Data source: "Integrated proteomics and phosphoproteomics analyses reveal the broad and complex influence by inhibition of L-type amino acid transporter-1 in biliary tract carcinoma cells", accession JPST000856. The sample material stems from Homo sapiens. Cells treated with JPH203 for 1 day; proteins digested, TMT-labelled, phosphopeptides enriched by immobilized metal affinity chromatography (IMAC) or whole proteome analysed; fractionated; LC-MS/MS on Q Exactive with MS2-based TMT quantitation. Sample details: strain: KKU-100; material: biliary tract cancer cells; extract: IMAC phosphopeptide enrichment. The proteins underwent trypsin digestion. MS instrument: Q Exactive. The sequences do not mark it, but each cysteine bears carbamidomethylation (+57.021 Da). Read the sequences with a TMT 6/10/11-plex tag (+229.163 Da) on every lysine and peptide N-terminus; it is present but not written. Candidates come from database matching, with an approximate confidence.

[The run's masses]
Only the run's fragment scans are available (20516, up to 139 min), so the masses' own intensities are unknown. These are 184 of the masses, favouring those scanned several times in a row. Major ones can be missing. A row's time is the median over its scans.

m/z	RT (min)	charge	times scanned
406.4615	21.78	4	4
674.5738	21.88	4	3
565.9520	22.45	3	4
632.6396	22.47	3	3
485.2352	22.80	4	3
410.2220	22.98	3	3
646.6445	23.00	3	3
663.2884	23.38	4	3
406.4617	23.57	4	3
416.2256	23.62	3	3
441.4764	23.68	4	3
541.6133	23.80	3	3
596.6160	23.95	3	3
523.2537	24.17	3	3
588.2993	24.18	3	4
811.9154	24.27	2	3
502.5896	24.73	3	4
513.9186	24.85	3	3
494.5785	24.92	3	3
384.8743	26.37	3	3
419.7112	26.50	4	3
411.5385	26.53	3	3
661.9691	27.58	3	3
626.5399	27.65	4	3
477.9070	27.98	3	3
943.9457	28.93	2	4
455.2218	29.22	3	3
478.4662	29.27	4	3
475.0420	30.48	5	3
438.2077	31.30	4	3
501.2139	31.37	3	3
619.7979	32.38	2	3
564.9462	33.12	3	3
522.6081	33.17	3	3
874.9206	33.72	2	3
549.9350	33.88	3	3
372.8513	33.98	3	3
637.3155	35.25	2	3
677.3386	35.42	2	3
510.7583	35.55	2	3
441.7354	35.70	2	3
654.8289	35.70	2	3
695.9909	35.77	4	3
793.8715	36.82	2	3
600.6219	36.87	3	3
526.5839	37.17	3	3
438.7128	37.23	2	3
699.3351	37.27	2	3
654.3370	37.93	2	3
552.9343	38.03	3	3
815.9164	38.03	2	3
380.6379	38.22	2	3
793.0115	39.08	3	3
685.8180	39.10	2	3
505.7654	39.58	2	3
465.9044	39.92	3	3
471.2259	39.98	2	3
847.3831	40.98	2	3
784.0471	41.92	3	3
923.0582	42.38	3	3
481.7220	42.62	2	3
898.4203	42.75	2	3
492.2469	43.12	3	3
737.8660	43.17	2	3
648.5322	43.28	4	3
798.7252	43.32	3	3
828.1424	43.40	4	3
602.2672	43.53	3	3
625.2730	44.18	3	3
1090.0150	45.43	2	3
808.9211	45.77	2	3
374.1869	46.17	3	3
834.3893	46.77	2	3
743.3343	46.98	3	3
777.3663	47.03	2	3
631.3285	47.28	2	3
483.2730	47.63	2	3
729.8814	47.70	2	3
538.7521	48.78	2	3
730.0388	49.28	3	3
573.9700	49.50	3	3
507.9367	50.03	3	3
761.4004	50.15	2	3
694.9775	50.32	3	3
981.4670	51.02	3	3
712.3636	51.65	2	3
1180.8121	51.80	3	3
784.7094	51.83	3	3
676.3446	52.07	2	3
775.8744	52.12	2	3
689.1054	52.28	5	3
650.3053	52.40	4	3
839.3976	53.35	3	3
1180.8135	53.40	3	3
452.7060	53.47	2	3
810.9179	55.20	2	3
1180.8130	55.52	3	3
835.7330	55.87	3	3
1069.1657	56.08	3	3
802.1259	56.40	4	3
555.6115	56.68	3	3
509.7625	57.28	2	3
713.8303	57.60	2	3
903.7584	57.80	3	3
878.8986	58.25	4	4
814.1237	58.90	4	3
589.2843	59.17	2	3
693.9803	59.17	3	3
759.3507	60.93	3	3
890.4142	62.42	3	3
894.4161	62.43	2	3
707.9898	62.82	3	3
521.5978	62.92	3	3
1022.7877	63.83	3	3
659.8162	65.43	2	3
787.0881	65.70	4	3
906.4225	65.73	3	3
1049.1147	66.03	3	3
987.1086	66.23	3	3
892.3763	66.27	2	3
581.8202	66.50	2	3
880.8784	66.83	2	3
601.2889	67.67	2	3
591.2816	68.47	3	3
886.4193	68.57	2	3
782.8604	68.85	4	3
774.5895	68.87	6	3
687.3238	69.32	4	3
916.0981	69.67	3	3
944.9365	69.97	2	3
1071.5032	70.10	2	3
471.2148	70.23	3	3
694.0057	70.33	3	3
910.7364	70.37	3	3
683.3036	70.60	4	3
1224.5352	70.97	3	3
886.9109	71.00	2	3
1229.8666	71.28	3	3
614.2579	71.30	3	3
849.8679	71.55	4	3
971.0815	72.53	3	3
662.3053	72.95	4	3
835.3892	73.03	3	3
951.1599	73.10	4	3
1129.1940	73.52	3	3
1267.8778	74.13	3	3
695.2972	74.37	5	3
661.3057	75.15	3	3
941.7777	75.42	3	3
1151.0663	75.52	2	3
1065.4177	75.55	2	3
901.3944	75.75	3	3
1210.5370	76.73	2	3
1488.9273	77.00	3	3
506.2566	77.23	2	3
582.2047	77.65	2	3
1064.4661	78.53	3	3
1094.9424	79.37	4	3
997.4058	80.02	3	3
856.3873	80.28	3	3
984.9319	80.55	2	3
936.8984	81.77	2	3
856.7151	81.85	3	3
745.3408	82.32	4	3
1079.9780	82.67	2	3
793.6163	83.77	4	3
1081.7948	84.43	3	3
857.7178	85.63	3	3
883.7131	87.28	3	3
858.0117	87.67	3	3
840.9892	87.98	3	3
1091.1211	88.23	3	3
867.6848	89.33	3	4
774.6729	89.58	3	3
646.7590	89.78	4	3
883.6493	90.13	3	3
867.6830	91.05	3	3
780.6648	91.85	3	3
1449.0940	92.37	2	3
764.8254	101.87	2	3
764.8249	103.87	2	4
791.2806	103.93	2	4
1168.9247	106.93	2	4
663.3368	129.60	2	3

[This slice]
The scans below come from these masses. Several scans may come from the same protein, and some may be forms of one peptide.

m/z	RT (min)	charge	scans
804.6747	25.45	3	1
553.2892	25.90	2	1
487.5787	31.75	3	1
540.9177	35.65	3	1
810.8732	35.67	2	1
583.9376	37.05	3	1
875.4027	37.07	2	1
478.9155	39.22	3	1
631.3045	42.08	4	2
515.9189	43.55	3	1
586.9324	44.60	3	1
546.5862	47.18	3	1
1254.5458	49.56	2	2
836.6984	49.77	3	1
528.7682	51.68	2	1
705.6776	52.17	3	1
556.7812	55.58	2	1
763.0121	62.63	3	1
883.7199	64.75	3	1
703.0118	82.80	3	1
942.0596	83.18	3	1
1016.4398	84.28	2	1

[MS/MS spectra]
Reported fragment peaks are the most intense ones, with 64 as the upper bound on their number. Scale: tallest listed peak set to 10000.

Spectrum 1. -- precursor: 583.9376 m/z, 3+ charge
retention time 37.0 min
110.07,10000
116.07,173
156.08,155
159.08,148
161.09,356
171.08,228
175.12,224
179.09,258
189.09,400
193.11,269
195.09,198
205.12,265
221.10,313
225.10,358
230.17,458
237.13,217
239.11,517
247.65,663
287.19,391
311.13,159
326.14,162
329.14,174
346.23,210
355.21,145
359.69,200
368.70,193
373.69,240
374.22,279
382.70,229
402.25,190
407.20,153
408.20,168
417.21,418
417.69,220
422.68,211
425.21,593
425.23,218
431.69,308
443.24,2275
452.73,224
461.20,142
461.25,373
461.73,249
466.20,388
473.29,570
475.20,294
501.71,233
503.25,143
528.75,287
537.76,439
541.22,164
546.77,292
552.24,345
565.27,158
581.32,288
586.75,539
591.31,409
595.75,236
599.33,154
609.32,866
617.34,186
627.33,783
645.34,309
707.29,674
Ion assignments:
m/z 205.12: y2+
m/z 287.19: b1+
m/z 374.22: b2+
m/z 541.22: b3+
m/z 431.69: b6++
m/z 475.20: b7++
m/z 425.21: y4-H2O+
m/z 443.24: b3-H3PO4+
m/z 627.33: b5-H3PO4+
m/z 707.29: b5-H2O+
m/z 382.70: b6-H3PO4++
m/z 422.68: b6-H2O++
m/z 466.20: b7-H2O++
m/z 461.73: b8-H3PO4++
m/z 501.71: b8-H2O++
m/z 552.24: b9-H2O++
m/z 595.75: b10-H2O++
m/z 346.23: a2+
m/z 159.08: int. SA
m/z 161.09: int. TS-CO
m/z 171.08: int. TS-H2O
m/z 189.09: int. TS
m/z 221.10: int. HT-H2O
m/z 225.10: int. SH
m/z 237.13: int. VH
m/z 239.11: int. HT
m/z 326.14: int. HTS
m/z 110.07: imm. H
m/z 230.17: cleaved tag
Plausible peptides:
#1 GSS[+79.9663]PSHSATSVHTSV - strong
#2 GSSPS[+79.9663]HSATSVHTSV - very weak
From: Phosphatidylinositol-3-phosphate phosphatase MTMR1 (MTMR1, Q13613)

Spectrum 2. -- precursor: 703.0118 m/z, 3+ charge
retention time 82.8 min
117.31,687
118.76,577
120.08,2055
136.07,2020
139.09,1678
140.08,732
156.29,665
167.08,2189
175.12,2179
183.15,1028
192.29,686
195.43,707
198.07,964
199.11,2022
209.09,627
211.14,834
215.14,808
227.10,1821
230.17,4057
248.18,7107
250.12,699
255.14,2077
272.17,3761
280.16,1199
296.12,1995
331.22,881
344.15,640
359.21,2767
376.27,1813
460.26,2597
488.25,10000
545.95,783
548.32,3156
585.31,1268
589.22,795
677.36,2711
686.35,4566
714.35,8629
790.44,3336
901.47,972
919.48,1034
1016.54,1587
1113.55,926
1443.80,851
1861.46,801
Ion assignments:
m/z 175.12: y1+
m/z 272.17: y2+
m/z 548.32: y4+
m/z 677.36: y5+
m/z 790.44: y6+
m/z 919.48: y7+
m/z 1016.54: y8+
m/z 359.21: b1+
m/z 488.25: b2+
m/z 585.31: b3+
m/z 714.35: b4+
m/z 255.14: y2-NH3+
m/z 901.47: y7-H2O+
m/z 331.22: a1+
m/z 460.26: a2+
m/z 686.35: a4+
m/z 183.15: int. PL-CO
m/z 199.11: int. EP-CO
m/z 209.09: int. EP-H2O
m/z 211.14: int. PL
m/z 227.10: int. EP
m/z 136.07: imm. Y
m/z 230.17: cleaved tag
Plausible peptides:
#1 EEPEPLS[+79.9663]PELEYIPR - very strong
From: Probable thioesterase PNKD (PNKD, Q8N490)

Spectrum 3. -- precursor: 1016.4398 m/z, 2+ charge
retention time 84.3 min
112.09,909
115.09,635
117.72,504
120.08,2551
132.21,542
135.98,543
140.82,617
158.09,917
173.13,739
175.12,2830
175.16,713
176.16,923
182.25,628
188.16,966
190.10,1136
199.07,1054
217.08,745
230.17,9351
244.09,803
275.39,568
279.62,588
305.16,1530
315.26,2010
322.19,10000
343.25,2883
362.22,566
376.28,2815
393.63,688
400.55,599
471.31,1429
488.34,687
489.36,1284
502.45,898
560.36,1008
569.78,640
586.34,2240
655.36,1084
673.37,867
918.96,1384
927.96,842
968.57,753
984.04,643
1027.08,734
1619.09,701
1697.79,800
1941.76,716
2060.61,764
Ion assignments:
m/z 175.12: y1+
m/z 322.19: y2+
m/z 343.25: b1+
m/z 471.31: b2+
m/z 586.34: b3+
m/z 673.37: b4+
m/z 158.09: y1-NH3+
m/z 305.16: y2-NH3+
m/z 655.36: b4-H2O+
m/z 315.26: a1+
m/z 244.09: int. QD
m/z 112.09: imm. R-NH3
m/z 120.08: imm. F
m/z 230.17: cleaved tag
Plausible peptides:
#1 LQDSFAS[+79.9663]ET[+79.9663]NLDFR - weak
#2 LQDS[+79.9663]FAS[+79.9663]ETNLDFR - very weak
#3 LQDS[+79.9663]FASET[+79.9663]NLDFR - very weak
From: Nuclear pore complex protein Nup205 (NUP205, Q92621)

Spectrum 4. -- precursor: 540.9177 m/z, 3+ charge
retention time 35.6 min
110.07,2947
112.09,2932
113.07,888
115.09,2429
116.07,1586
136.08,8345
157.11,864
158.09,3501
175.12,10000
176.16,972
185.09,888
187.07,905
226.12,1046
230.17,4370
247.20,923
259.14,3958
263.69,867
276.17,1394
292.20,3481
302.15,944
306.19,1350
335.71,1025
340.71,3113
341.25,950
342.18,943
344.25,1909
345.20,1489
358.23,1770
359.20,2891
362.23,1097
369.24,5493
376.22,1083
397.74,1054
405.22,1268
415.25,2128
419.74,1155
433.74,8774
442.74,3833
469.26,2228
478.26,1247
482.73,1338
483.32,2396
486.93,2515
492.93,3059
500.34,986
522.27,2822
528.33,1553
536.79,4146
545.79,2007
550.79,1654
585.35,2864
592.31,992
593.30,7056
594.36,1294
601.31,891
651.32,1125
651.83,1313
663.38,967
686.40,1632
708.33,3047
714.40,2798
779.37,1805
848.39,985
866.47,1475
Ion assignments:
m/z 175.12: y1+
m/z 276.17: y2+
m/z 483.32: b2+
m/z 306.19: b3++
m/z 482.73: b6++
m/z 157.11: y1-H2O+
m/z 158.09: y1-NH3+
m/z 259.14: y2-NH3+
m/z 359.20: y3-CH4SO+
m/z 522.27: y4-CH4SO+
m/z 593.30: y5-CH4SO+
m/z 708.33: y6-CH4SO+
m/z 779.37: y7-CH4SO+
m/z 594.36: b3-NH3+
m/z 340.71: b4-H3PO4++
m/z 376.22: b5-H3PO4++
m/z 866.47: b6-H3PO4+
m/z 433.74: b6-H3PO4++
m/z 469.26: b7-H3PO4++
m/z 550.79: b8-H3PO4++
m/z 112.09: imm. R-NH3
m/z 136.08: imm. Y
m/z 230.17: cleaved tag
Plausible peptides:
#1 RPQS[+79.9663]ADAYM[+15.9949]TR - very strong
From: WD repeat-containing protein 47 (WDR47, O94967)

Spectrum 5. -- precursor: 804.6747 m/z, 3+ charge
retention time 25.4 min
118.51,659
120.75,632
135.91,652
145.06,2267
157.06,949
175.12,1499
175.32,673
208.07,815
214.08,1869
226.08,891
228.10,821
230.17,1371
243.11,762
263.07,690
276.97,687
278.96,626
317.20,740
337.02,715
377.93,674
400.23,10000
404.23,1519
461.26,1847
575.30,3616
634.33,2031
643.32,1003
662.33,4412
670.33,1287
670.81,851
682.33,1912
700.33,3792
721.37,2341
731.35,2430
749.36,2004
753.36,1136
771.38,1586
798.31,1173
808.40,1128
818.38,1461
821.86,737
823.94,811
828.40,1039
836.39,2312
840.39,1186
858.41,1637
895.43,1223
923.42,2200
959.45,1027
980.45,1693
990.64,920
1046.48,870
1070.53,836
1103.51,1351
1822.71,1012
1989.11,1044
Ion assignments:
m/z 175.12: y1+
m/z 400.23: y4+
m/z 798.31: y8+
m/z 317.20: b1+
m/z 404.23: b2+
m/z 461.26: b3+
m/z 575.30: b4+
m/z 662.33: b5+
m/z 749.36: b6+
m/z 836.39: b7+
m/z 923.42: b8+
m/z 980.45: b9+
m/z 643.32: y7-H3PO4+
m/z 700.33: y8-H3PO4+
m/z 771.38: y9-H3PO4+
m/z 858.41: y10-H3PO4+
m/z 959.45: y11-H3PO4+
m/z 1046.48: y12-H3PO4+
m/z 1103.51: y13-H3PO4+
m/z 731.35: b6-H2O+
m/z 818.38: b7-H2O+
m/z 634.33: a5+
m/z 721.37: a6+
m/z 808.40: a7+
m/z 895.43: a8+
m/z 145.06: int. SG
m/z 230.17: cleaved tag
Plausible peptides:
#1 SSGNSSSSGSGSGSTSAGSSS[+79.9663]PGAR - moderate
#2 SSGNSSSSGSGSGSTSAGSS[+79.9663]SPGAR - very weak
#3 SSGNSSSSGSGSGSTSAGS[+79.9663]SSPGAR - very weak
From: Aspartyl/asparaginyl beta-hydroxylase (ASPH, Q12797)

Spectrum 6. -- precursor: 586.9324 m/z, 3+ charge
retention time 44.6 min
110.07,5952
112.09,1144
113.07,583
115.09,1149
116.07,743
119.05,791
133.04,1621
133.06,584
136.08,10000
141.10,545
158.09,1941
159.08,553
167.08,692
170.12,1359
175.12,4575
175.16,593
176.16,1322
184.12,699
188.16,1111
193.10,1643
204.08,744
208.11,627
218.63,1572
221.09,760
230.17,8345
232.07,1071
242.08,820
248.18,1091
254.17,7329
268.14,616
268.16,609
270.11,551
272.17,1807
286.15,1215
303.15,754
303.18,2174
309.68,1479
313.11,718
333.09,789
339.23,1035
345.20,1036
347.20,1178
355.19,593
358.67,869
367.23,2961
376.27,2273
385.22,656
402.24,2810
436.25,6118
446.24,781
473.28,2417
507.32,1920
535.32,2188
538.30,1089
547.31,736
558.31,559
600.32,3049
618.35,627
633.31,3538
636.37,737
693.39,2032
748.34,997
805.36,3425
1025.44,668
Ion assignments:
m/z 175.12: y1+
m/z 303.18: y3+
m/z 402.24: y4+
m/z 473.28: y5+
m/z 633.31: y6+
m/z 748.34: y7+
m/z 805.36: y8+
m/z 1025.44: y10+
m/z 367.23: b1+
m/z 184.12: b1++
m/z 158.09: y1-NH3+
m/z 286.15: y3-NH3+
m/z 385.22: y4-NH3+
m/z 436.25: b2-H3PO4+
m/z 218.63: b2-H3PO4++
m/z 535.32: b3-H3PO4+
m/z 268.16: b3-H3PO4++
m/z 636.37: b4-H3PO4+
m/z 358.67: b4-H2O++
m/z 693.39: b5-H3PO4+
m/z 347.20: b5-H3PO4++
m/z 339.23: a1+
m/z 159.08: int. TG
m/z 193.10: int. GY-CO
m/z 204.08: int. CA-CO
m/z 221.09: int. GY
m/z 232.07: int. CA
m/z 333.09: int. GDC
m/z 110.07: imm. H
m/z 112.09: imm. R-NH3
m/z 133.04: imm. C(cam)
m/z 136.08: imm. Y
m/z 230.17: cleaved tag
Plausible peptides:
#1 HS[+79.9663]VTGYGDCAVGAR - very strong
From: LIM domain-containing protein ajuba (AJUBA, Q96IF1)

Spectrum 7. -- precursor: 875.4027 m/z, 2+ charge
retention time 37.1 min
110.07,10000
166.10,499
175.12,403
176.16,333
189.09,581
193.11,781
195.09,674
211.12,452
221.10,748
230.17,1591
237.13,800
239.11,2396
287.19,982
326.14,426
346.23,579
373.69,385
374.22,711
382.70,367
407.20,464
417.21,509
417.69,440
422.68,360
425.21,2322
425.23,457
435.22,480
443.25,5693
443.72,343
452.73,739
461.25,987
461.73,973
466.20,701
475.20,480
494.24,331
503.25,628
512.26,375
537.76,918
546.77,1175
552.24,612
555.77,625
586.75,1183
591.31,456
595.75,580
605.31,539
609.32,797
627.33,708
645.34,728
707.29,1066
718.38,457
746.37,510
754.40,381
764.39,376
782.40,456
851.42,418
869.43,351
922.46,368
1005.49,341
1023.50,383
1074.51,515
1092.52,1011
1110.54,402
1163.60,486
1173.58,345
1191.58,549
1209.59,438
The same neutral mass as scan 1, at another charge and at about the same time. A modification may sit on another residue here, which would move the fragments between the two sites. Shared peaks include scan 1's b1+, b2+ and b7++.
Ion assignments:
m/z 287.19: b1+
m/z 374.22: b2+
m/z 461.25: b3+
m/z 645.34: b5+
m/z 782.40: b6+
m/z 475.20: b7++
m/z 425.21: y4-H2O+
m/z 443.25: b3-H2O+
m/z 627.33: b5-H2O+
m/z 764.39: b6-H2O+
m/z 851.42: b7-H3PO4+
m/z 466.20: b7-H2O++
m/z 922.46: b8-H3PO4+
m/z 461.73: b8-H3PO4++
m/z 1023.50: b9-H3PO4+
m/z 512.26: b9-H3PO4++
m/z 552.24: b9-H2O++
m/z 1110.54: b10-H3PO4+
m/z 555.77: b10-H3PO4++
m/z 595.75: b10-H2O++
m/z 1209.59: b11-H3PO4+
m/z 605.31: b11-H3PO4++
m/z 346.23: a2+
m/z 754.40: a6+
m/z 189.09: int. TS
m/z 211.12: int. HT-CO
m/z 221.10: int. HT-H2O
m/z 237.13: int. VH
m/z 239.11: int. HT
m/z 326.14: int. HTS
m/z 110.07: imm. H
m/z 230.17: cleaved tag
Plausible peptides:
#1 GSSPSHS[+79.9663]ATSVHTSV - weak
#2 GSSPSHSAT[+79.9663]SVHTSV - very weak
#3 GSSPSHSATS[+79.9663]VHTSV - very weak
From: Phosphatidylinositol-3-phosphate phosphatase MTMR1 (MTMR1, Q13613)

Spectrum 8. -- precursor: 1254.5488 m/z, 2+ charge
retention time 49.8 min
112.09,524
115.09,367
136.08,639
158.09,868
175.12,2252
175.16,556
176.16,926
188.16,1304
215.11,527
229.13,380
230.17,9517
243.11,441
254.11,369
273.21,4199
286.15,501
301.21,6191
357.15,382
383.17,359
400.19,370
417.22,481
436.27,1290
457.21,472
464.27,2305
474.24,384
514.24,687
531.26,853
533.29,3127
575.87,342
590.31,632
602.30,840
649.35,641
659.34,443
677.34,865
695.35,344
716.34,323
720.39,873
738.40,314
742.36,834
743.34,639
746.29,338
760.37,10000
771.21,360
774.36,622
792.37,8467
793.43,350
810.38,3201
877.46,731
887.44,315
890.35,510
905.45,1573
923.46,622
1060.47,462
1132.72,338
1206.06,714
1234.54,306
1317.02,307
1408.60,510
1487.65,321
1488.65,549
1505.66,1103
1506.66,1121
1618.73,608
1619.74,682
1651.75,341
Ion assignments:
m/z 175.12: y1+
m/z 417.22: y5+
m/z 474.24: y6+
m/z 531.26: y7+
m/z 602.30: y8+
m/z 760.37: y10+
m/z 1060.47: y14+
m/z 1234.54: y16+
m/z 301.21: b1+
m/z 464.27: b2+
m/z 695.35: b5+
m/z 810.38: b6+
m/z 923.46: b7+
m/z 158.09: y1-NH3+
m/z 229.13: y2-NH3+
m/z 286.15: y3-NH3+
m/z 400.19: y5-NH3+
m/z 457.21: y6-NH3+
m/z 514.24: y7-NH3+
m/z 742.36: y10-H2O+
m/z 743.34: y10-NH3+
m/z 533.29: b3-H2O+
m/z 590.31: b4-H2O+
m/z 677.34: b5-H2O+
m/z 792.37: b6-H2O+
m/z 905.45: b7-H2O+
m/z 273.21: a1+
m/z 436.27: a2+
m/z 243.11: int. AGGG
m/z 112.09: imm. R-NH3
m/z 136.08: imm. Y
m/z 230.17: cleaved tag
Plausible peptides:
#1 AYSGSDLPS[+79.9663]SSSGGAN[+0.9840]GTAGGGGGAR - strong
From: E3 ubiquitin-protein ligase ZNRF2 (ZNRF2, Q8NHG8)

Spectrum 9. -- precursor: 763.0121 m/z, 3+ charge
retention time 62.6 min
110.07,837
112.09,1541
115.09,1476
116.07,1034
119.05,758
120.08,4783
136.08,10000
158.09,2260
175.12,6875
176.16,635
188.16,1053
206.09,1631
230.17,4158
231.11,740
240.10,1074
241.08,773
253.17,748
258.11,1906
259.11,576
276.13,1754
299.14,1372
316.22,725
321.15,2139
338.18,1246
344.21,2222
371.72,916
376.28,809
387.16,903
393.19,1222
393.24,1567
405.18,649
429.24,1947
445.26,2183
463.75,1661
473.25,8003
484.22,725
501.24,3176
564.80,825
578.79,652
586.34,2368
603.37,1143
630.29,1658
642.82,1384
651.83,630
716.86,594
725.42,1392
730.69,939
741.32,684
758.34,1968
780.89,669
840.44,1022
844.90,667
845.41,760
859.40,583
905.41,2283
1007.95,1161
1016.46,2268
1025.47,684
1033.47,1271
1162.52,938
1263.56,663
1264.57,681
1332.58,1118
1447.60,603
Ion assignments:
m/z 175.12: y1+
m/z 338.18: y2+
m/z 501.24: y3+
m/z 630.29: y4+
m/z 758.34: y5+
m/z 905.41: y6+
m/z 1033.47: y7+
m/z 1162.52: y8+
m/z 1263.56: y9+
m/z 344.21: b1+
m/z 473.25: b2+
m/z 586.34: b3+
m/z 371.72: b4++
m/z 429.24: b5++
m/z 158.09: y1-NH3+
m/z 321.15: y2-NH3+
m/z 484.22: y3-NH3+
m/z 741.32: y5-NH3+
m/z 1332.58: y10-H3PO4+
m/z 1447.60: y11-H3PO4+
m/z 725.42: b4-NH3+
m/z 840.44: b5-NH3+
m/z 463.75: b6-H3PO4++
m/z 578.79: b8-H3PO4++
m/z 642.82: b9-H3PO4++
m/z 844.90: b12-H3PO4++
m/z 316.22: a1+
m/z 445.26: a2+
m/z 240.10: int. EQ-H2O
m/z 258.11: int. EQ
m/z 276.13: int. QF
m/z 387.16: int. EQF-H2O
m/z 405.18: int. EQF
m/z 112.09: imm. R-NH3
m/z 120.08: imm. F
m/z 136.08: imm. Y
m/z 230.17: cleaved tag
m/z 845.41: b12-H3PO4++ isotope
m/z 1264.57: y9+ isotope
Plausible peptides:
#1 NELRDS[+79.9663]TEQFQEYYR - very strong
From: WD repeat-containing protein 47 (WDR47, O94967)

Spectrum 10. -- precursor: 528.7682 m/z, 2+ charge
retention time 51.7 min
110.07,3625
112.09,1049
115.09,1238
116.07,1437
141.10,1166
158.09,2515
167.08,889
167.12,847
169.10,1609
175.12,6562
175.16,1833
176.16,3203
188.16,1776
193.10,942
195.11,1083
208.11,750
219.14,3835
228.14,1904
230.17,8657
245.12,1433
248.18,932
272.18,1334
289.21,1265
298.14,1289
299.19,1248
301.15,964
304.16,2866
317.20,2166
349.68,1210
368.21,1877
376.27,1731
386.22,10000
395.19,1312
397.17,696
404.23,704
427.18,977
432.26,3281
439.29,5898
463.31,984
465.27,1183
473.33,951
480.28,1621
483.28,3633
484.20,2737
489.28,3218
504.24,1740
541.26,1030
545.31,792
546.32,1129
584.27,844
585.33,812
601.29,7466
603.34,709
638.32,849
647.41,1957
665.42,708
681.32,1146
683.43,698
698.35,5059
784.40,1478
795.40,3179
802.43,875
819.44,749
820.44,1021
Ion assignments:
m/z 175.12: y1+
m/z 317.20: b1+
m/z 698.35: b4+
m/z 795.40: b5+
m/z 158.09: y1-NH3+
m/z 245.12: y2-NH3+
m/z 289.21: a1+
m/z 112.09: imm. R-NH3
m/z 230.17: cleaved tag
Plausible peptides:
#1 STS[+79.9663]LPSR - very weak
#2 S[+79.9663]TSLPSR - very weak
#3 STSLPS[+79.9663]R - very weak
#4 ST[+79.9663]SLPSR - very weak
From: Polyunsaturated fatty acid lipoxygenase ALOX12 (ALOX12, P18054), if the peptide is right

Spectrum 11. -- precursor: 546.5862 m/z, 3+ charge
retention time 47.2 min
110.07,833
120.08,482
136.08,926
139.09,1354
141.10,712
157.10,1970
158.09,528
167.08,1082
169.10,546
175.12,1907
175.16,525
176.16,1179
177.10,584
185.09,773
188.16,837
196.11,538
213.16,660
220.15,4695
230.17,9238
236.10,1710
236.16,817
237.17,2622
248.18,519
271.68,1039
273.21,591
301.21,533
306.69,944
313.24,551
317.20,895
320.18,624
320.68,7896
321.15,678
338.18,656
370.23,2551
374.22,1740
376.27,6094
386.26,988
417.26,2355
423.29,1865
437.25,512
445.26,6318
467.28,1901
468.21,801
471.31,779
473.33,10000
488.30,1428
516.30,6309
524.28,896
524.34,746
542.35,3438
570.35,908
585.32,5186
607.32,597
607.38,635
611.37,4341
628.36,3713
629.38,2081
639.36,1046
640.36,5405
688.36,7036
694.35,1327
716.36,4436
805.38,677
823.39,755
Ion assignments:
m/z 376.27: y1+
m/z 473.33: y2+
m/z 237.17: y2++
m/z 317.20: b1+
m/z 374.22: b2+
m/z 445.26: b3+
m/z 516.30: b4+
m/z 542.35: y3-H3PO4+
m/z 271.68: y3-H3PO4++
m/z 629.38: y4-H3PO4+
m/z 585.32: b5-H3PO4+
m/z 716.36: b6-H3PO4+
m/z 417.26: a3+
m/z 488.30: a4+
m/z 230.17: cleaved tag
Plausible peptides:
#1 SGAAS[+79.9663]MPSS[+79.9663]PK - strong
From: Pleckstrin homology-like domain family B member 2 (PHLDB2, Q86SQ0)

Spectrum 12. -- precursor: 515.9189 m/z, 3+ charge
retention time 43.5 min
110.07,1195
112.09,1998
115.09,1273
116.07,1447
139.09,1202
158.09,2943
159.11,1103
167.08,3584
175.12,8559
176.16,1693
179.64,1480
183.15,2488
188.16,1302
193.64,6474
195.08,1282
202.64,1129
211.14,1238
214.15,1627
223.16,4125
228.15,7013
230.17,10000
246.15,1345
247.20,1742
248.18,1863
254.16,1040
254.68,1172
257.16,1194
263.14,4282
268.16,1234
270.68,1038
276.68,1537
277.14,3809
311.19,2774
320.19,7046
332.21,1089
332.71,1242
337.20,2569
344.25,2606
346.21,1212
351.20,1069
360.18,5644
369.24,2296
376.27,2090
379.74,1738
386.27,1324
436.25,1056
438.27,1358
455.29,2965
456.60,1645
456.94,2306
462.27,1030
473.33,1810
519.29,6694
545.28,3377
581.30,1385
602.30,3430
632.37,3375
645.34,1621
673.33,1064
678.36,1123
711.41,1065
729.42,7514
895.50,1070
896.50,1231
Ion assignments:
m/z 175.12: y1+
m/z 462.27: y4+
m/z 519.29: y5+
m/z 632.37: y6+
m/z 729.42: y7+
m/z 386.27: b1+
m/z 193.64: b1++
m/z 277.14: b2++
m/z 158.09: y1-NH3+
m/z 257.16: y2-NH3+
m/z 711.41: y7-H2O+
m/z 895.50: y9-H3PO4+
m/z 455.29: b2-H3PO4+
m/z 228.15: b2-H3PO4++
m/z 276.68: b3-H3PO4++
m/z 360.18: b4-H3PO4++
m/z 268.16: int. PLG
m/z 112.09: imm. R-NH3
m/z 230.17: cleaved tag
Plausible peptides:
#1 RS[+79.9663]PS[+79.9663]PLGTSVR - very strong
From: Pleckstrin homology-like domain family B member 2 (PHLDB2, Q86SQ0)

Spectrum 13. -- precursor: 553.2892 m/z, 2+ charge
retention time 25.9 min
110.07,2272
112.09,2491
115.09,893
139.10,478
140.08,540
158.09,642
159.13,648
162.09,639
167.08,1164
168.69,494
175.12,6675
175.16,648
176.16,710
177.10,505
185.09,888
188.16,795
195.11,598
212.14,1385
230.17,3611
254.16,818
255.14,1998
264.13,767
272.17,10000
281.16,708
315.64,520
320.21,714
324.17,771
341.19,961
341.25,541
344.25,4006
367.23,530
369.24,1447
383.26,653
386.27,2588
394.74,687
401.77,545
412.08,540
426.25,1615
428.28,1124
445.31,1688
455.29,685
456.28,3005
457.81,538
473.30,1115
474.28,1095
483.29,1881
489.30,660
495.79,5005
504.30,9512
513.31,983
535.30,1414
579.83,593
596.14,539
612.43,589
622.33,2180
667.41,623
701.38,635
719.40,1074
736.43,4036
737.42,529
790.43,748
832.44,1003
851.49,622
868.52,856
Ion assignments:
m/z 175.12: y1+
m/z 272.17: y2+
m/z 386.27: b1+
m/z 473.30: b2+
m/z 667.41: b4+
m/z 158.09: y1-NH3+
m/z 254.16: y2-H2O+
m/z 255.14: y2-NH3+
m/z 341.19: y3-H3PO4+
m/z 535.30: y5-H3PO4+
m/z 622.33: y6-H3PO4+
m/z 455.29: b2-H2O+
m/z 456.28: b2-NH3+
m/z 736.43: b5-H3PO4+
m/z 445.31: a2+
m/z 504.30: precursor-H3PO4++
m/z 167.08: int. SP-H2O
m/z 185.09: int. SP
m/z 195.11: int. PP
m/z 112.09: imm. R-NH3
m/z 230.17: cleaved tag
Plausible peptides:
#1 RSPPS[+79.9663]PR - very strong
From: Zinc finger protein 551 (ZNF551, Q7Z340) (or a close relative)

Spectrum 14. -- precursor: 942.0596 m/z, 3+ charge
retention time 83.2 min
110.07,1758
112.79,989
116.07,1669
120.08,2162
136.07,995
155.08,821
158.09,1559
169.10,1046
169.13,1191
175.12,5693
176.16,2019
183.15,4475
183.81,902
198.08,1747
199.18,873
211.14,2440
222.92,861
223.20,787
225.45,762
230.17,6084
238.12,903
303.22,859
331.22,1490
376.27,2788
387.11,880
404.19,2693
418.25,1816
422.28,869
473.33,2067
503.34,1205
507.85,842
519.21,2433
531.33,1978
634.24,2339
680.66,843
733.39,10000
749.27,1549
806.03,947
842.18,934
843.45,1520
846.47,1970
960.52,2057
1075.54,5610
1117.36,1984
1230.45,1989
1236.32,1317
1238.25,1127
Ion assignments:
m/z 175.12: y1+
m/z 404.19: y3+
m/z 519.21: y4+
m/z 634.24: y5+
m/z 749.27: y6+
m/z 331.22: b1+
m/z 418.25: b2+
m/z 531.33: b3+
m/z 733.39: b5+
m/z 846.47: b6+
m/z 960.52: b7+
m/z 1075.54: b8+
m/z 158.09: y1-NH3+
m/z 303.22: a1+
m/z 503.34: a3+
m/z 183.15: int. PI-CO
m/z 211.14: int. PI
m/z 230.17: cleaved tag
Plausible peptides:
#1 TSLSDLNDPIILS[+79.9663]S[+79.9663]DDDDDNDR - very strong
From: Sentrin-specific protease 6 (SENP6, Q9GZR1)

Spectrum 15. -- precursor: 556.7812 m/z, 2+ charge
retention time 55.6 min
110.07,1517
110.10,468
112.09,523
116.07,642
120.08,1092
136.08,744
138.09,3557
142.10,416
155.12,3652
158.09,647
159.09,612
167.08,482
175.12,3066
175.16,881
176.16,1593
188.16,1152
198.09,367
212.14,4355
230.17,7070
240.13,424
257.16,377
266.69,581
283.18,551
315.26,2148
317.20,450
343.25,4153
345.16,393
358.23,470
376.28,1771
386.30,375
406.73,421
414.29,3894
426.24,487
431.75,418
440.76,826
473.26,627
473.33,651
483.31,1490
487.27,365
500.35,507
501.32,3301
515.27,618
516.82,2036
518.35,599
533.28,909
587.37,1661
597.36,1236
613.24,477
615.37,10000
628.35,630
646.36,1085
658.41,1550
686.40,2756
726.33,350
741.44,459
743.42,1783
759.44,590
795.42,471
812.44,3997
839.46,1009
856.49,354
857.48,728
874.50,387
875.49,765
Ion assignments:
m/z 343.25: b1+
m/z 414.29: b2+
m/z 501.32: b3+
m/z 615.37: b4+
m/z 686.40: b5+
m/z 743.42: b6+
m/z 483.31: b3-H2O+
m/z 597.36: b4-H2O+
m/z 812.44: b7-H3PO4+
m/z 315.26: a1+
m/z 386.30: a2+
m/z 473.33: a3+
m/z 587.37: a4+
m/z 658.41: a5+
m/z 230.17: cleaved tag
Plausible peptides:
#1 IASNAGS[+79.9663]IA - very strong
From: Large ribosomal subunit protein uL14 (RPL23, P62829)

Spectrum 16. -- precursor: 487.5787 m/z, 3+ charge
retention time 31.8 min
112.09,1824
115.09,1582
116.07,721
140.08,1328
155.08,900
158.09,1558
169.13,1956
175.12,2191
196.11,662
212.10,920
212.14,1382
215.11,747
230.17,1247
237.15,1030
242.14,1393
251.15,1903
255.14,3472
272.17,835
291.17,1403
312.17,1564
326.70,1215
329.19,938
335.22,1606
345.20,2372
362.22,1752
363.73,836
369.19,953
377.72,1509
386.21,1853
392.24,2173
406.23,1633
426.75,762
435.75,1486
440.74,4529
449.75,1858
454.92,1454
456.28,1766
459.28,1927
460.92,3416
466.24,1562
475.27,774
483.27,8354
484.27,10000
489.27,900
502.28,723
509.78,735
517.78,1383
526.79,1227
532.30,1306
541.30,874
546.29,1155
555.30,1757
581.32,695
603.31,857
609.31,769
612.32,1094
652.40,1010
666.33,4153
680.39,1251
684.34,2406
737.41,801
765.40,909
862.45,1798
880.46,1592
Ion assignments:
m/z 175.12: y1+
m/z 272.17: y2+
m/z 329.19: y3+
m/z 386.21: y4+
m/z 483.27: y5+
m/z 242.14: y5++
m/z 345.20: b1+
m/z 251.15: b2++
m/z 377.72: b5++
m/z 406.23: b6++
m/z 158.09: y1-NH3+
m/z 255.14: y2-NH3+
m/z 312.17: y3-NH3+
m/z 369.19: y4-NH3+
m/z 466.24: y5-NH3+
m/z 609.31: y7-H3PO4+
m/z 666.33: y8-H3PO4+
m/z 765.40: y9-H3PO4+
m/z 862.45: y10-H3PO4+
m/z 509.78: y11-H3PO4++
m/z 484.27: b2-NH3+
m/z 581.32: b3-NH3+
m/z 291.17: b3-NH3++
m/z 680.39: b4-NH3+
m/z 737.41: b5-NH3+
m/z 440.74: b7-H3PO4++
m/z 489.27: b8-H3PO4++
m/z 517.78: b9-H3PO4++
m/z 546.29: b10-H3PO4++
m/z 454.92: precursor-H3PO4+++
m/z 155.08: int. PG
m/z 212.10: int. PGG
m/z 112.09: imm. R-NH3
m/z 230.17: cleaved tag
Plausible peptides:
#1 DRPVGGS[+79.9663]PGGPR - very strong
From: E3 ubiquitin-protein ligase ZNRF2 (ZNRF2, Q8NHG8)

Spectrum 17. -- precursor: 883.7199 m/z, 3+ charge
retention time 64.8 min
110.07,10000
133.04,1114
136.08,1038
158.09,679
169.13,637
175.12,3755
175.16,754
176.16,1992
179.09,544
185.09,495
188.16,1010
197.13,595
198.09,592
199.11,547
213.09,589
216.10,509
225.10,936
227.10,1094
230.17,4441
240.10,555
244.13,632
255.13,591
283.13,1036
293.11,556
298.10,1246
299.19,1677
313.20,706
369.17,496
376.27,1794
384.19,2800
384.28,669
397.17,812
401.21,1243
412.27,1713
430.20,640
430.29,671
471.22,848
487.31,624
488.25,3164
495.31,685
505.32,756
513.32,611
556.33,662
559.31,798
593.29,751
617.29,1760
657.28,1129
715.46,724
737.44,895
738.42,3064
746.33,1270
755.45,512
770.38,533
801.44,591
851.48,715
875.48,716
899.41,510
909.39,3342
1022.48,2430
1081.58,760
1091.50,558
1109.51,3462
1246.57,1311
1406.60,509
Ion assignments:
m/z 175.12: y1+
m/z 401.21: y3+
m/z 488.25: y4+
m/z 617.29: y5+
m/z 746.33: y6+
m/z 909.39: y7+
m/z 1022.48: y8+
m/z 1109.51: y9+
m/z 1246.57: y10+
m/z 1406.60: y11+
m/z 397.17: b1+
m/z 657.28: b3+
m/z 770.38: b4+
m/z 899.41: b5+
m/z 158.09: y1-NH3+
m/z 384.19: y3-NH3+
m/z 471.22: y4-NH3+
m/z 1091.50: y9-H2O+
m/z 412.27: b2-H3PO4+
m/z 559.31: b3-H3PO4+
m/z 593.29: b3-CH4SO+
m/z 801.44: b5-H3PO4+
m/z 369.17: a1+
m/z 185.09: int. SP
m/z 198.09: int. NT-H2O
m/z 199.11: int. PE-CO
m/z 216.10: int. NT
m/z 225.10: int. HS
m/z 227.10: int. PE
m/z 293.11: int. YE
m/z 298.10: int. CH
m/z 110.07: imm. H
m/z 133.04: imm. C(cam)
m/z 136.08: imm. Y
m/z 230.17: cleaved tag
Plausible peptides:
#1 S[+79.9663]LM[+15.9949]LENTECHSIYEESPER - very strong
From: WD repeat-containing protein 47 (WDR47, O94967)

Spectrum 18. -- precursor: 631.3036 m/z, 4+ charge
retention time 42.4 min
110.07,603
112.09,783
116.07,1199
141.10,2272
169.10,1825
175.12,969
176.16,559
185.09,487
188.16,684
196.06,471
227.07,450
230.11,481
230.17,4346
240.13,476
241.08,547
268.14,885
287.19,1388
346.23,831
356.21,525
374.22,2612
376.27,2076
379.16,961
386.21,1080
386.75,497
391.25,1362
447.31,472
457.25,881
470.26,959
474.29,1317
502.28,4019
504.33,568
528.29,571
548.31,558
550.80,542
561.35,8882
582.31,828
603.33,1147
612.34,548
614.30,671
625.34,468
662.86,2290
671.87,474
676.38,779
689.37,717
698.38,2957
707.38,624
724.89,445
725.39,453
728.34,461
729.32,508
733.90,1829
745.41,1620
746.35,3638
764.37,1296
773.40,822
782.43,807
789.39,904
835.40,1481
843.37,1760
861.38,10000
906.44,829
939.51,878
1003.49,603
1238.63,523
Ion assignments:
m/z 376.27: y1+
m/z 447.31: y2+
m/z 504.33: y3+
m/z 561.35: y4+
m/z 676.38: y5+
m/z 287.19: b1+
m/z 374.22: b2+
m/z 502.28: b3+
m/z 746.35: b5+
m/z 861.38: b6+
m/z 745.41: y6-H2O+
m/z 939.51: y8-H2O+
m/z 470.26: y8-H2O++
m/z 548.31: y9-H2O++
m/z 612.34: y10-H2O++
m/z 662.86: y11-H3PO4++
m/z 698.38: y12-H3PO4++
m/z 733.90: y13-H3PO4++
m/z 782.43: y14-H3PO4++
m/z 356.21: b2-H2O+
m/z 614.30: b4-NH3+
m/z 728.34: b5-H2O+
m/z 729.32: b5-NH3+
m/z 843.37: b6-H2O+
m/z 346.23: a2+
m/z 474.29: a3+
m/z 141.10: int. PA-CO
m/z 169.10: int. PA
m/z 185.09: int. PS
m/z 240.13: int. PAA
m/z 112.09: imm. R-NH3
m/z 230.17: cleaved tag
Plausible peptides:
#1 GSQEDDPAAT[+79.9663]QRPPSN[+0.9840]GGAK - strong
From: Transcription factor 20 (TCF20, Q9UGU0)

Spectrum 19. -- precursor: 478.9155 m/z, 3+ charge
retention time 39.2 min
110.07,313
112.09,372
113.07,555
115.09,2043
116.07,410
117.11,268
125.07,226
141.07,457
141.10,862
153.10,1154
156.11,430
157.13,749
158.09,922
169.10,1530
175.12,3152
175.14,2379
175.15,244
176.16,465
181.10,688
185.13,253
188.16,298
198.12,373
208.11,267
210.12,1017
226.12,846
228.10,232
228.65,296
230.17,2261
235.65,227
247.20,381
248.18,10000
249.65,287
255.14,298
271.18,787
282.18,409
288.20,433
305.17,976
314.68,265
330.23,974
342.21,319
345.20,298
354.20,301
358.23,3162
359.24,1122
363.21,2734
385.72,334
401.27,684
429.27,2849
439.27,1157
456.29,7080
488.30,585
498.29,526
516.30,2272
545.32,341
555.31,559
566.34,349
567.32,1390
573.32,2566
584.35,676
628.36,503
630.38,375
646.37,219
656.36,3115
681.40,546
Ion assignments:
m/z 175.12: y1+
m/z 288.20: y2+
m/z 359.24: y3+
m/z 456.29: y4+
m/z 228.65: y4++
m/z 584.35: y5+
m/z 681.40: y6+
m/z 358.23: b1+
m/z 429.27: b2+
m/z 516.30: b3+
m/z 573.32: b4+
m/z 158.09: y1-NH3+
m/z 271.18: y2-NH3+
m/z 342.21: y3-NH3+
m/z 439.27: y4-NH3+
m/z 567.32: y5-NH3+
m/z 498.29: b3-H2O+
m/z 555.31: b4-H2O+
m/z 656.36: b5-H3PO4+
m/z 330.23: a1+
m/z 401.27: a2+
m/z 488.30: a3+
m/z 545.32: a4+
m/z 141.10: int. PA-CO
m/z 157.13: int. AL-CO
m/z 169.10: int. PA
m/z 185.13: int. AL
m/z 198.12: int. PQ-CO
m/z 226.12: int. PQ
m/z 282.18: int. PAL
m/z 112.09: imm. R-NH3
m/z 230.17: cleaved tag
Plausible peptides:
#1 QASGT[+79.9663]PQPALR - very strong
From: Pleckstrin homology-like domain family B member 2 (PHLDB2, Q86SQ0)

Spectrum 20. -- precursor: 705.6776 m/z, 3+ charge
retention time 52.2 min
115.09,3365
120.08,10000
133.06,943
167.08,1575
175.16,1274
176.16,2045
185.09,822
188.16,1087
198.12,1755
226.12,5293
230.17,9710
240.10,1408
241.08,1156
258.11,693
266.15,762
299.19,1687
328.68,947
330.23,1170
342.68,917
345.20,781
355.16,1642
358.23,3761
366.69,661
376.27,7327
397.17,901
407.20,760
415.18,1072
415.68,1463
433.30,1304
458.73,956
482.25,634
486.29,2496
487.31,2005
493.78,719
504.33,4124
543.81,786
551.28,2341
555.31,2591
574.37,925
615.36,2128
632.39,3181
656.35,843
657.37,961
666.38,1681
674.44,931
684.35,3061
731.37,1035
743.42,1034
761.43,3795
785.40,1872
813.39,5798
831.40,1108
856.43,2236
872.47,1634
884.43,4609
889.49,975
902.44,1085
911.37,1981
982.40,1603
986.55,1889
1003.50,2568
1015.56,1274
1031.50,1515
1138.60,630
Ion assignments:
m/z 376.27: y1+
m/z 504.33: y2+
m/z 632.39: y3+
m/z 761.43: y4+
m/z 889.49: y5+
m/z 986.55: y6+
m/z 493.78: y6++
m/z 358.23: b1+
m/z 486.29: b2+
m/z 911.37: b5+
m/z 982.40: b6+
m/z 487.31: y2-NH3+
m/z 615.36: y3-NH3+
m/z 743.42: y4-H2O+
m/z 872.47: y5-NH3+
m/z 555.31: b3-H3PO4+
m/z 684.35: b4-H3PO4+
m/z 813.39: b5-H3PO4+
m/z 884.43: b6-H3PO4+
m/z 1031.50: b7-H3PO4+
m/z 330.23: a1+
m/z 198.12: int. PQ-CO
m/z 226.12: int. PQ
m/z 240.10: int. QE-H2O
m/z 258.11: int. QE
m/z 355.16: int. PQE
m/z 120.08: imm. F
m/z 230.17: cleaved tag
Plausible peptides:
#1 QQS[+79.9663]EEAFPQEQQK - very strong
From: D-glucuronyl C5-epimerase (GLCE, O94923)

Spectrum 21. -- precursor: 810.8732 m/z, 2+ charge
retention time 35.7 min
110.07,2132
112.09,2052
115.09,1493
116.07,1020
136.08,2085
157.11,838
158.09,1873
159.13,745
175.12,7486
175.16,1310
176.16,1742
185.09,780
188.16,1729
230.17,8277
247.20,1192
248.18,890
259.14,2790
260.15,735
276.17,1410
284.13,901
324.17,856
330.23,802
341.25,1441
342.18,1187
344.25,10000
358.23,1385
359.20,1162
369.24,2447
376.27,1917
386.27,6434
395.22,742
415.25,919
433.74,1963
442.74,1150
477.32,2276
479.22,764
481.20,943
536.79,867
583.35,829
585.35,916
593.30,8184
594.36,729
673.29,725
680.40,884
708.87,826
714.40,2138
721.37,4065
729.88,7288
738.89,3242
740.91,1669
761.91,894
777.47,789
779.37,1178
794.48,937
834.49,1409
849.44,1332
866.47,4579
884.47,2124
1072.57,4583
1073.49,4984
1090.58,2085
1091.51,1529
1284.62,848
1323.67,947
Ion assignments:
m/z 175.12: y1+
m/z 276.17: y2+
m/z 386.27: b1+
m/z 673.29: b9++
m/z 157.11: y1-H2O+
m/z 158.09: y1-NH3+
m/z 259.14: y2-NH3+
m/z 359.20: y3-CH4SO+
m/z 593.30: y5-CH4SO+
m/z 779.37: y7-CH4SO+
m/z 594.36: b3-NH3+
m/z 680.40: b4-H3PO4+
m/z 866.47: b6-H3PO4+
m/z 433.74: b6-H3PO4++
m/z 112.09: imm. R-NH3
m/z 136.08: imm. Y
m/z 230.17: cleaved tag
Plausible peptides:
#1 RPQS[+79.9663]ADAYM[+15.9949]TR - strong
From: WD repeat-containing protein 47 (WDR47, O94967)

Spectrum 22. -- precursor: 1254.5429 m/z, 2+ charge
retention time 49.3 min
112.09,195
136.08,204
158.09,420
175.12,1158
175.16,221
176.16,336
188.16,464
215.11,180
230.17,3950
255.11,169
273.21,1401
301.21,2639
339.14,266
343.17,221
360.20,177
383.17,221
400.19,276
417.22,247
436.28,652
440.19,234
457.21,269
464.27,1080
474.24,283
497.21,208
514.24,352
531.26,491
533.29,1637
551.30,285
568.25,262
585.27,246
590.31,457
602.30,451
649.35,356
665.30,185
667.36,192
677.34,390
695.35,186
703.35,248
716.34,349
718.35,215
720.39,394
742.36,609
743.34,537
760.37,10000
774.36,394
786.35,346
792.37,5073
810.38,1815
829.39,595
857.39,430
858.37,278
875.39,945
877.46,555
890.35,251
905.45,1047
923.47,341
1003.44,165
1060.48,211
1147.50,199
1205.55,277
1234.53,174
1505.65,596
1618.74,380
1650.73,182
Same precursor as scan 8. Shared peaks include scan 8's y1+, y5+, y6+, y7+, y8+, y10+, y14+ and y16+.
Ion assignments:
m/z 175.12: y1+
m/z 360.20: y4+
m/z 417.22: y5+
m/z 474.24: y6+
m/z 531.26: y7+
m/z 602.30: y8+
m/z 703.35: y9+
m/z 760.37: y10+
m/z 875.39: y11+
m/z 1003.44: y13+
m/z 1060.48: y14+
m/z 1147.50: y15+
m/z 1234.53: y16+
m/z 301.21: b1+
m/z 464.27: b2+
m/z 551.30: b3+
m/z 695.35: b5+
m/z 810.38: b6+
m/z 923.47: b7+
m/z 158.09: y1-NH3+
m/z 343.17: y4-NH3+
m/z 400.19: y5-NH3+
m/z 457.21: y6-NH3+
m/z 514.24: y7-NH3+
m/z 585.27: y8-NH3+
m/z 742.36: y10-H2O+
m/z 743.34: y10-NH3+
m/z 857.39: y11-H2O+
m/z 858.37: y11-NH3+
m/z 533.29: b3-H2O+
m/z 590.31: b4-H2O+
m/z 677.34: b5-H2O+
m/z 792.37: b6-H2O+
m/z 905.45: b7-H2O+
m/z 1650.73: b16-H3PO4+
m/z 273.21: a1+
m/z 436.28: a2+
m/z 667.36: a5+
m/z 1205.55: precursor-H3PO4++
m/z 112.09: imm. R-NH3
m/z 136.08: imm. Y
m/z 230.17: cleaved tag
Plausible peptides:
#1 AYSGSDLPS[+79.9663]SSSGGAN[+0.9840]GTAGGGGGAR - strong
From: E3 ubiquitin-protein ligase ZNRF2 (ZNRF2, Q8NHG8)

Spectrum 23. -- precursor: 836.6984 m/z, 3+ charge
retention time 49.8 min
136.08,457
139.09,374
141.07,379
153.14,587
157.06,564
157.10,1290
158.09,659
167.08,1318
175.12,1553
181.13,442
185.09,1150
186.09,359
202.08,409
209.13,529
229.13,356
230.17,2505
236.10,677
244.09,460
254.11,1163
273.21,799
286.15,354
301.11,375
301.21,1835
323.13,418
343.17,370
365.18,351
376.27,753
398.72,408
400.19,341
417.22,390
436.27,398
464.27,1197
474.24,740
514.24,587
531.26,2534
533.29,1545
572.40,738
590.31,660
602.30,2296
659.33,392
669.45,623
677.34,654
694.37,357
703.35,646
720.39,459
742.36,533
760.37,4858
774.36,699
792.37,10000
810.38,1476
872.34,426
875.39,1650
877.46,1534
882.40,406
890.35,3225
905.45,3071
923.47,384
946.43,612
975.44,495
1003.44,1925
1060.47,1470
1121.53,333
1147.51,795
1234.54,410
Same neutral mass as scan 22, in a different charge state and at about the same time. The peaks in common include scan 22's y7+, y8+, y9+, y10+, y11+, y14+, y15+ and y16+.
Ion assignments:
m/z 175.12: y1+
m/z 417.22: y5+
m/z 474.24: y6+
m/z 531.26: y7+
m/z 602.30: y8+
m/z 703.35: y9+
m/z 760.37: y10+
m/z 875.39: y11+
m/z 946.43: y12+
m/z 1060.47: y14+
m/z 1147.51: y15+
m/z 1234.54: y16+
m/z 301.21: b1+
m/z 464.27: b2+
m/z 810.38: b6+
m/z 923.47: b7+
m/z 158.09: y1-NH3+
m/z 229.13: y2-NH3+
m/z 286.15: y3-NH3+
m/z 343.17: y4-NH3+
m/z 400.19: y5-NH3+
m/z 514.24: y7-NH3+
m/z 742.36: y10-H2O+
m/z 533.29: b3-H2O+
m/z 590.31: b4-H2O+
m/z 677.34: b5-H2O+
m/z 792.37: b6-H2O+
m/z 905.45: b7-H2O+
m/z 273.21: a1+
m/z 436.27: a2+
m/z 186.09: int. GGA
m/z 202.08: int. SGG
m/z 244.09: int. GAN[+0.9840]
m/z 301.11: int. GGAN[+0.9840]
m/z 136.08: imm. Y
m/z 230.17: cleaved tag
Plausible peptides:
#1 AYSGSDLPS[+79.9663]SSSGGAN[+0.9840]GTAGGGGGAR - strong
From: E3 ubiquitin-protein ligase ZNRF2 (ZNRF2, Q8NHG8)

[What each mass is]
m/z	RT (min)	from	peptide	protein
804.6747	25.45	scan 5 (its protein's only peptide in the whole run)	SSGNSSSSGSGSGSTSAGSSS[+79.9663]PGAR (site uncertain)	ASPH (rests on one peptide)
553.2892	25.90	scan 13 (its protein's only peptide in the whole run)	RSPPS[+79.9663]PR	ZNF551 (or a close relative) (rests on one peptide)
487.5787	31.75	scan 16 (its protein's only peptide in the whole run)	DRPVGGS[+79.9663]PGGPR	ZNRF2 (rests on one peptide)
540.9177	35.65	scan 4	RPQS[+79.9663]ADAYM[+15.9949]TR	WDR47
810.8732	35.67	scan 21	RPQS[+79.9663]ADAYM[+15.9949]TR	WDR47
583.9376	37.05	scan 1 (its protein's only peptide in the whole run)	GSS[+79.9663]PSHSATSVHTSV (site uncertain)	MTMR1 (rests on one peptide)
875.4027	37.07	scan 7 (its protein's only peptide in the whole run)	GSSPSHS[+79.9663]ATSVHTSV (site uncertain)	MTMR1 (rests on one peptide)
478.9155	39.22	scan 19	QASGT[+79.9663]PQPALR	PHLDB2
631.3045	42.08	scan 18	GSQEDDPAAT[+79.9663]QRPPSN[+0.9840]GGAK	TCF20
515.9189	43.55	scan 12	RS[+79.9663]PS[+79.9663]PLGTSVR	PHLDB2
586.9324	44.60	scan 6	HS[+79.9663]VTGYGDCAVGAR	AJUBA
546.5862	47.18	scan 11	SGAAS[+79.9663]MPSS[+79.9663]PK	PHLDB2
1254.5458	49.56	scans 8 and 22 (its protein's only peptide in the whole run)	AYSGSDLPS[+79.9663]SSSGGAN[+0.9840]GTAGGGGGAR	ZNRF2 (rests on one peptide)
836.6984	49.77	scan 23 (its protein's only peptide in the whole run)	AYSGSDLPS[+79.9663]SSSGGAN[+0.9840]GTAGGGGGAR	ZNRF2 (rests on one peptide)
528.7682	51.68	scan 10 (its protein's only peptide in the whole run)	STS[+79.9663]LPSR (only a guess)	ALOX12, if the peptide is right (rests on one peptide)
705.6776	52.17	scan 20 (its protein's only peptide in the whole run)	QQS[+79.9663]EEAFPQEQQK	GLCE (rests on one peptide)
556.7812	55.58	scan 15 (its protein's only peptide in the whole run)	IASNAGS[+79.9663]IA	RPL23 (rests on one peptide)
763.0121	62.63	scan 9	NELRDS[+79.9663]TEQFQEYYR	WDR47
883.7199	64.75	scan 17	S[+79.9663]LM[+15.9949]LENTECHSIYEESPER	WDR47
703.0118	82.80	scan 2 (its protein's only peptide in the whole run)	EEPEPLS[+79.9663]PELEYIPR	PNKD (rests on one peptide)
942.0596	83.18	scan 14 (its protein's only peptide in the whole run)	TSLSDLNDPIILS[+79.9663]S[+79.9663]DDDDDNDR	SENP6 (rests on one peptide)
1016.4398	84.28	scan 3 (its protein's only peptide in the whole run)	LQDSFAS[+79.9663]ET[+79.9663]NLDFR (site uncertain)	NUP205 (rests on one peptide)

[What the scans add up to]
- Scans 4, 9, 17 and 21: 3 peptides of WD repeat-containing protein 47 (WDR47, O94967). These scans cover residues 301-311, 359-377 and 417-431 of its 919 residues.
- Scans 8, 16, 22 and 23: 2 peptides of E3 ubiquitin-protein ligase ZNRF2 (ZNRF2, Q8NHG8). These scans cover residues 17-42 and 129-140 of its 242 residues.
- Scans 11, 12 and 19: 3 peptides of Pleckstrin homology-like domain family B member 2 (PHLDB2, Q86SQ0). These scans cover residues 70-80, 196-206 and 400-410 of its 1253 residues.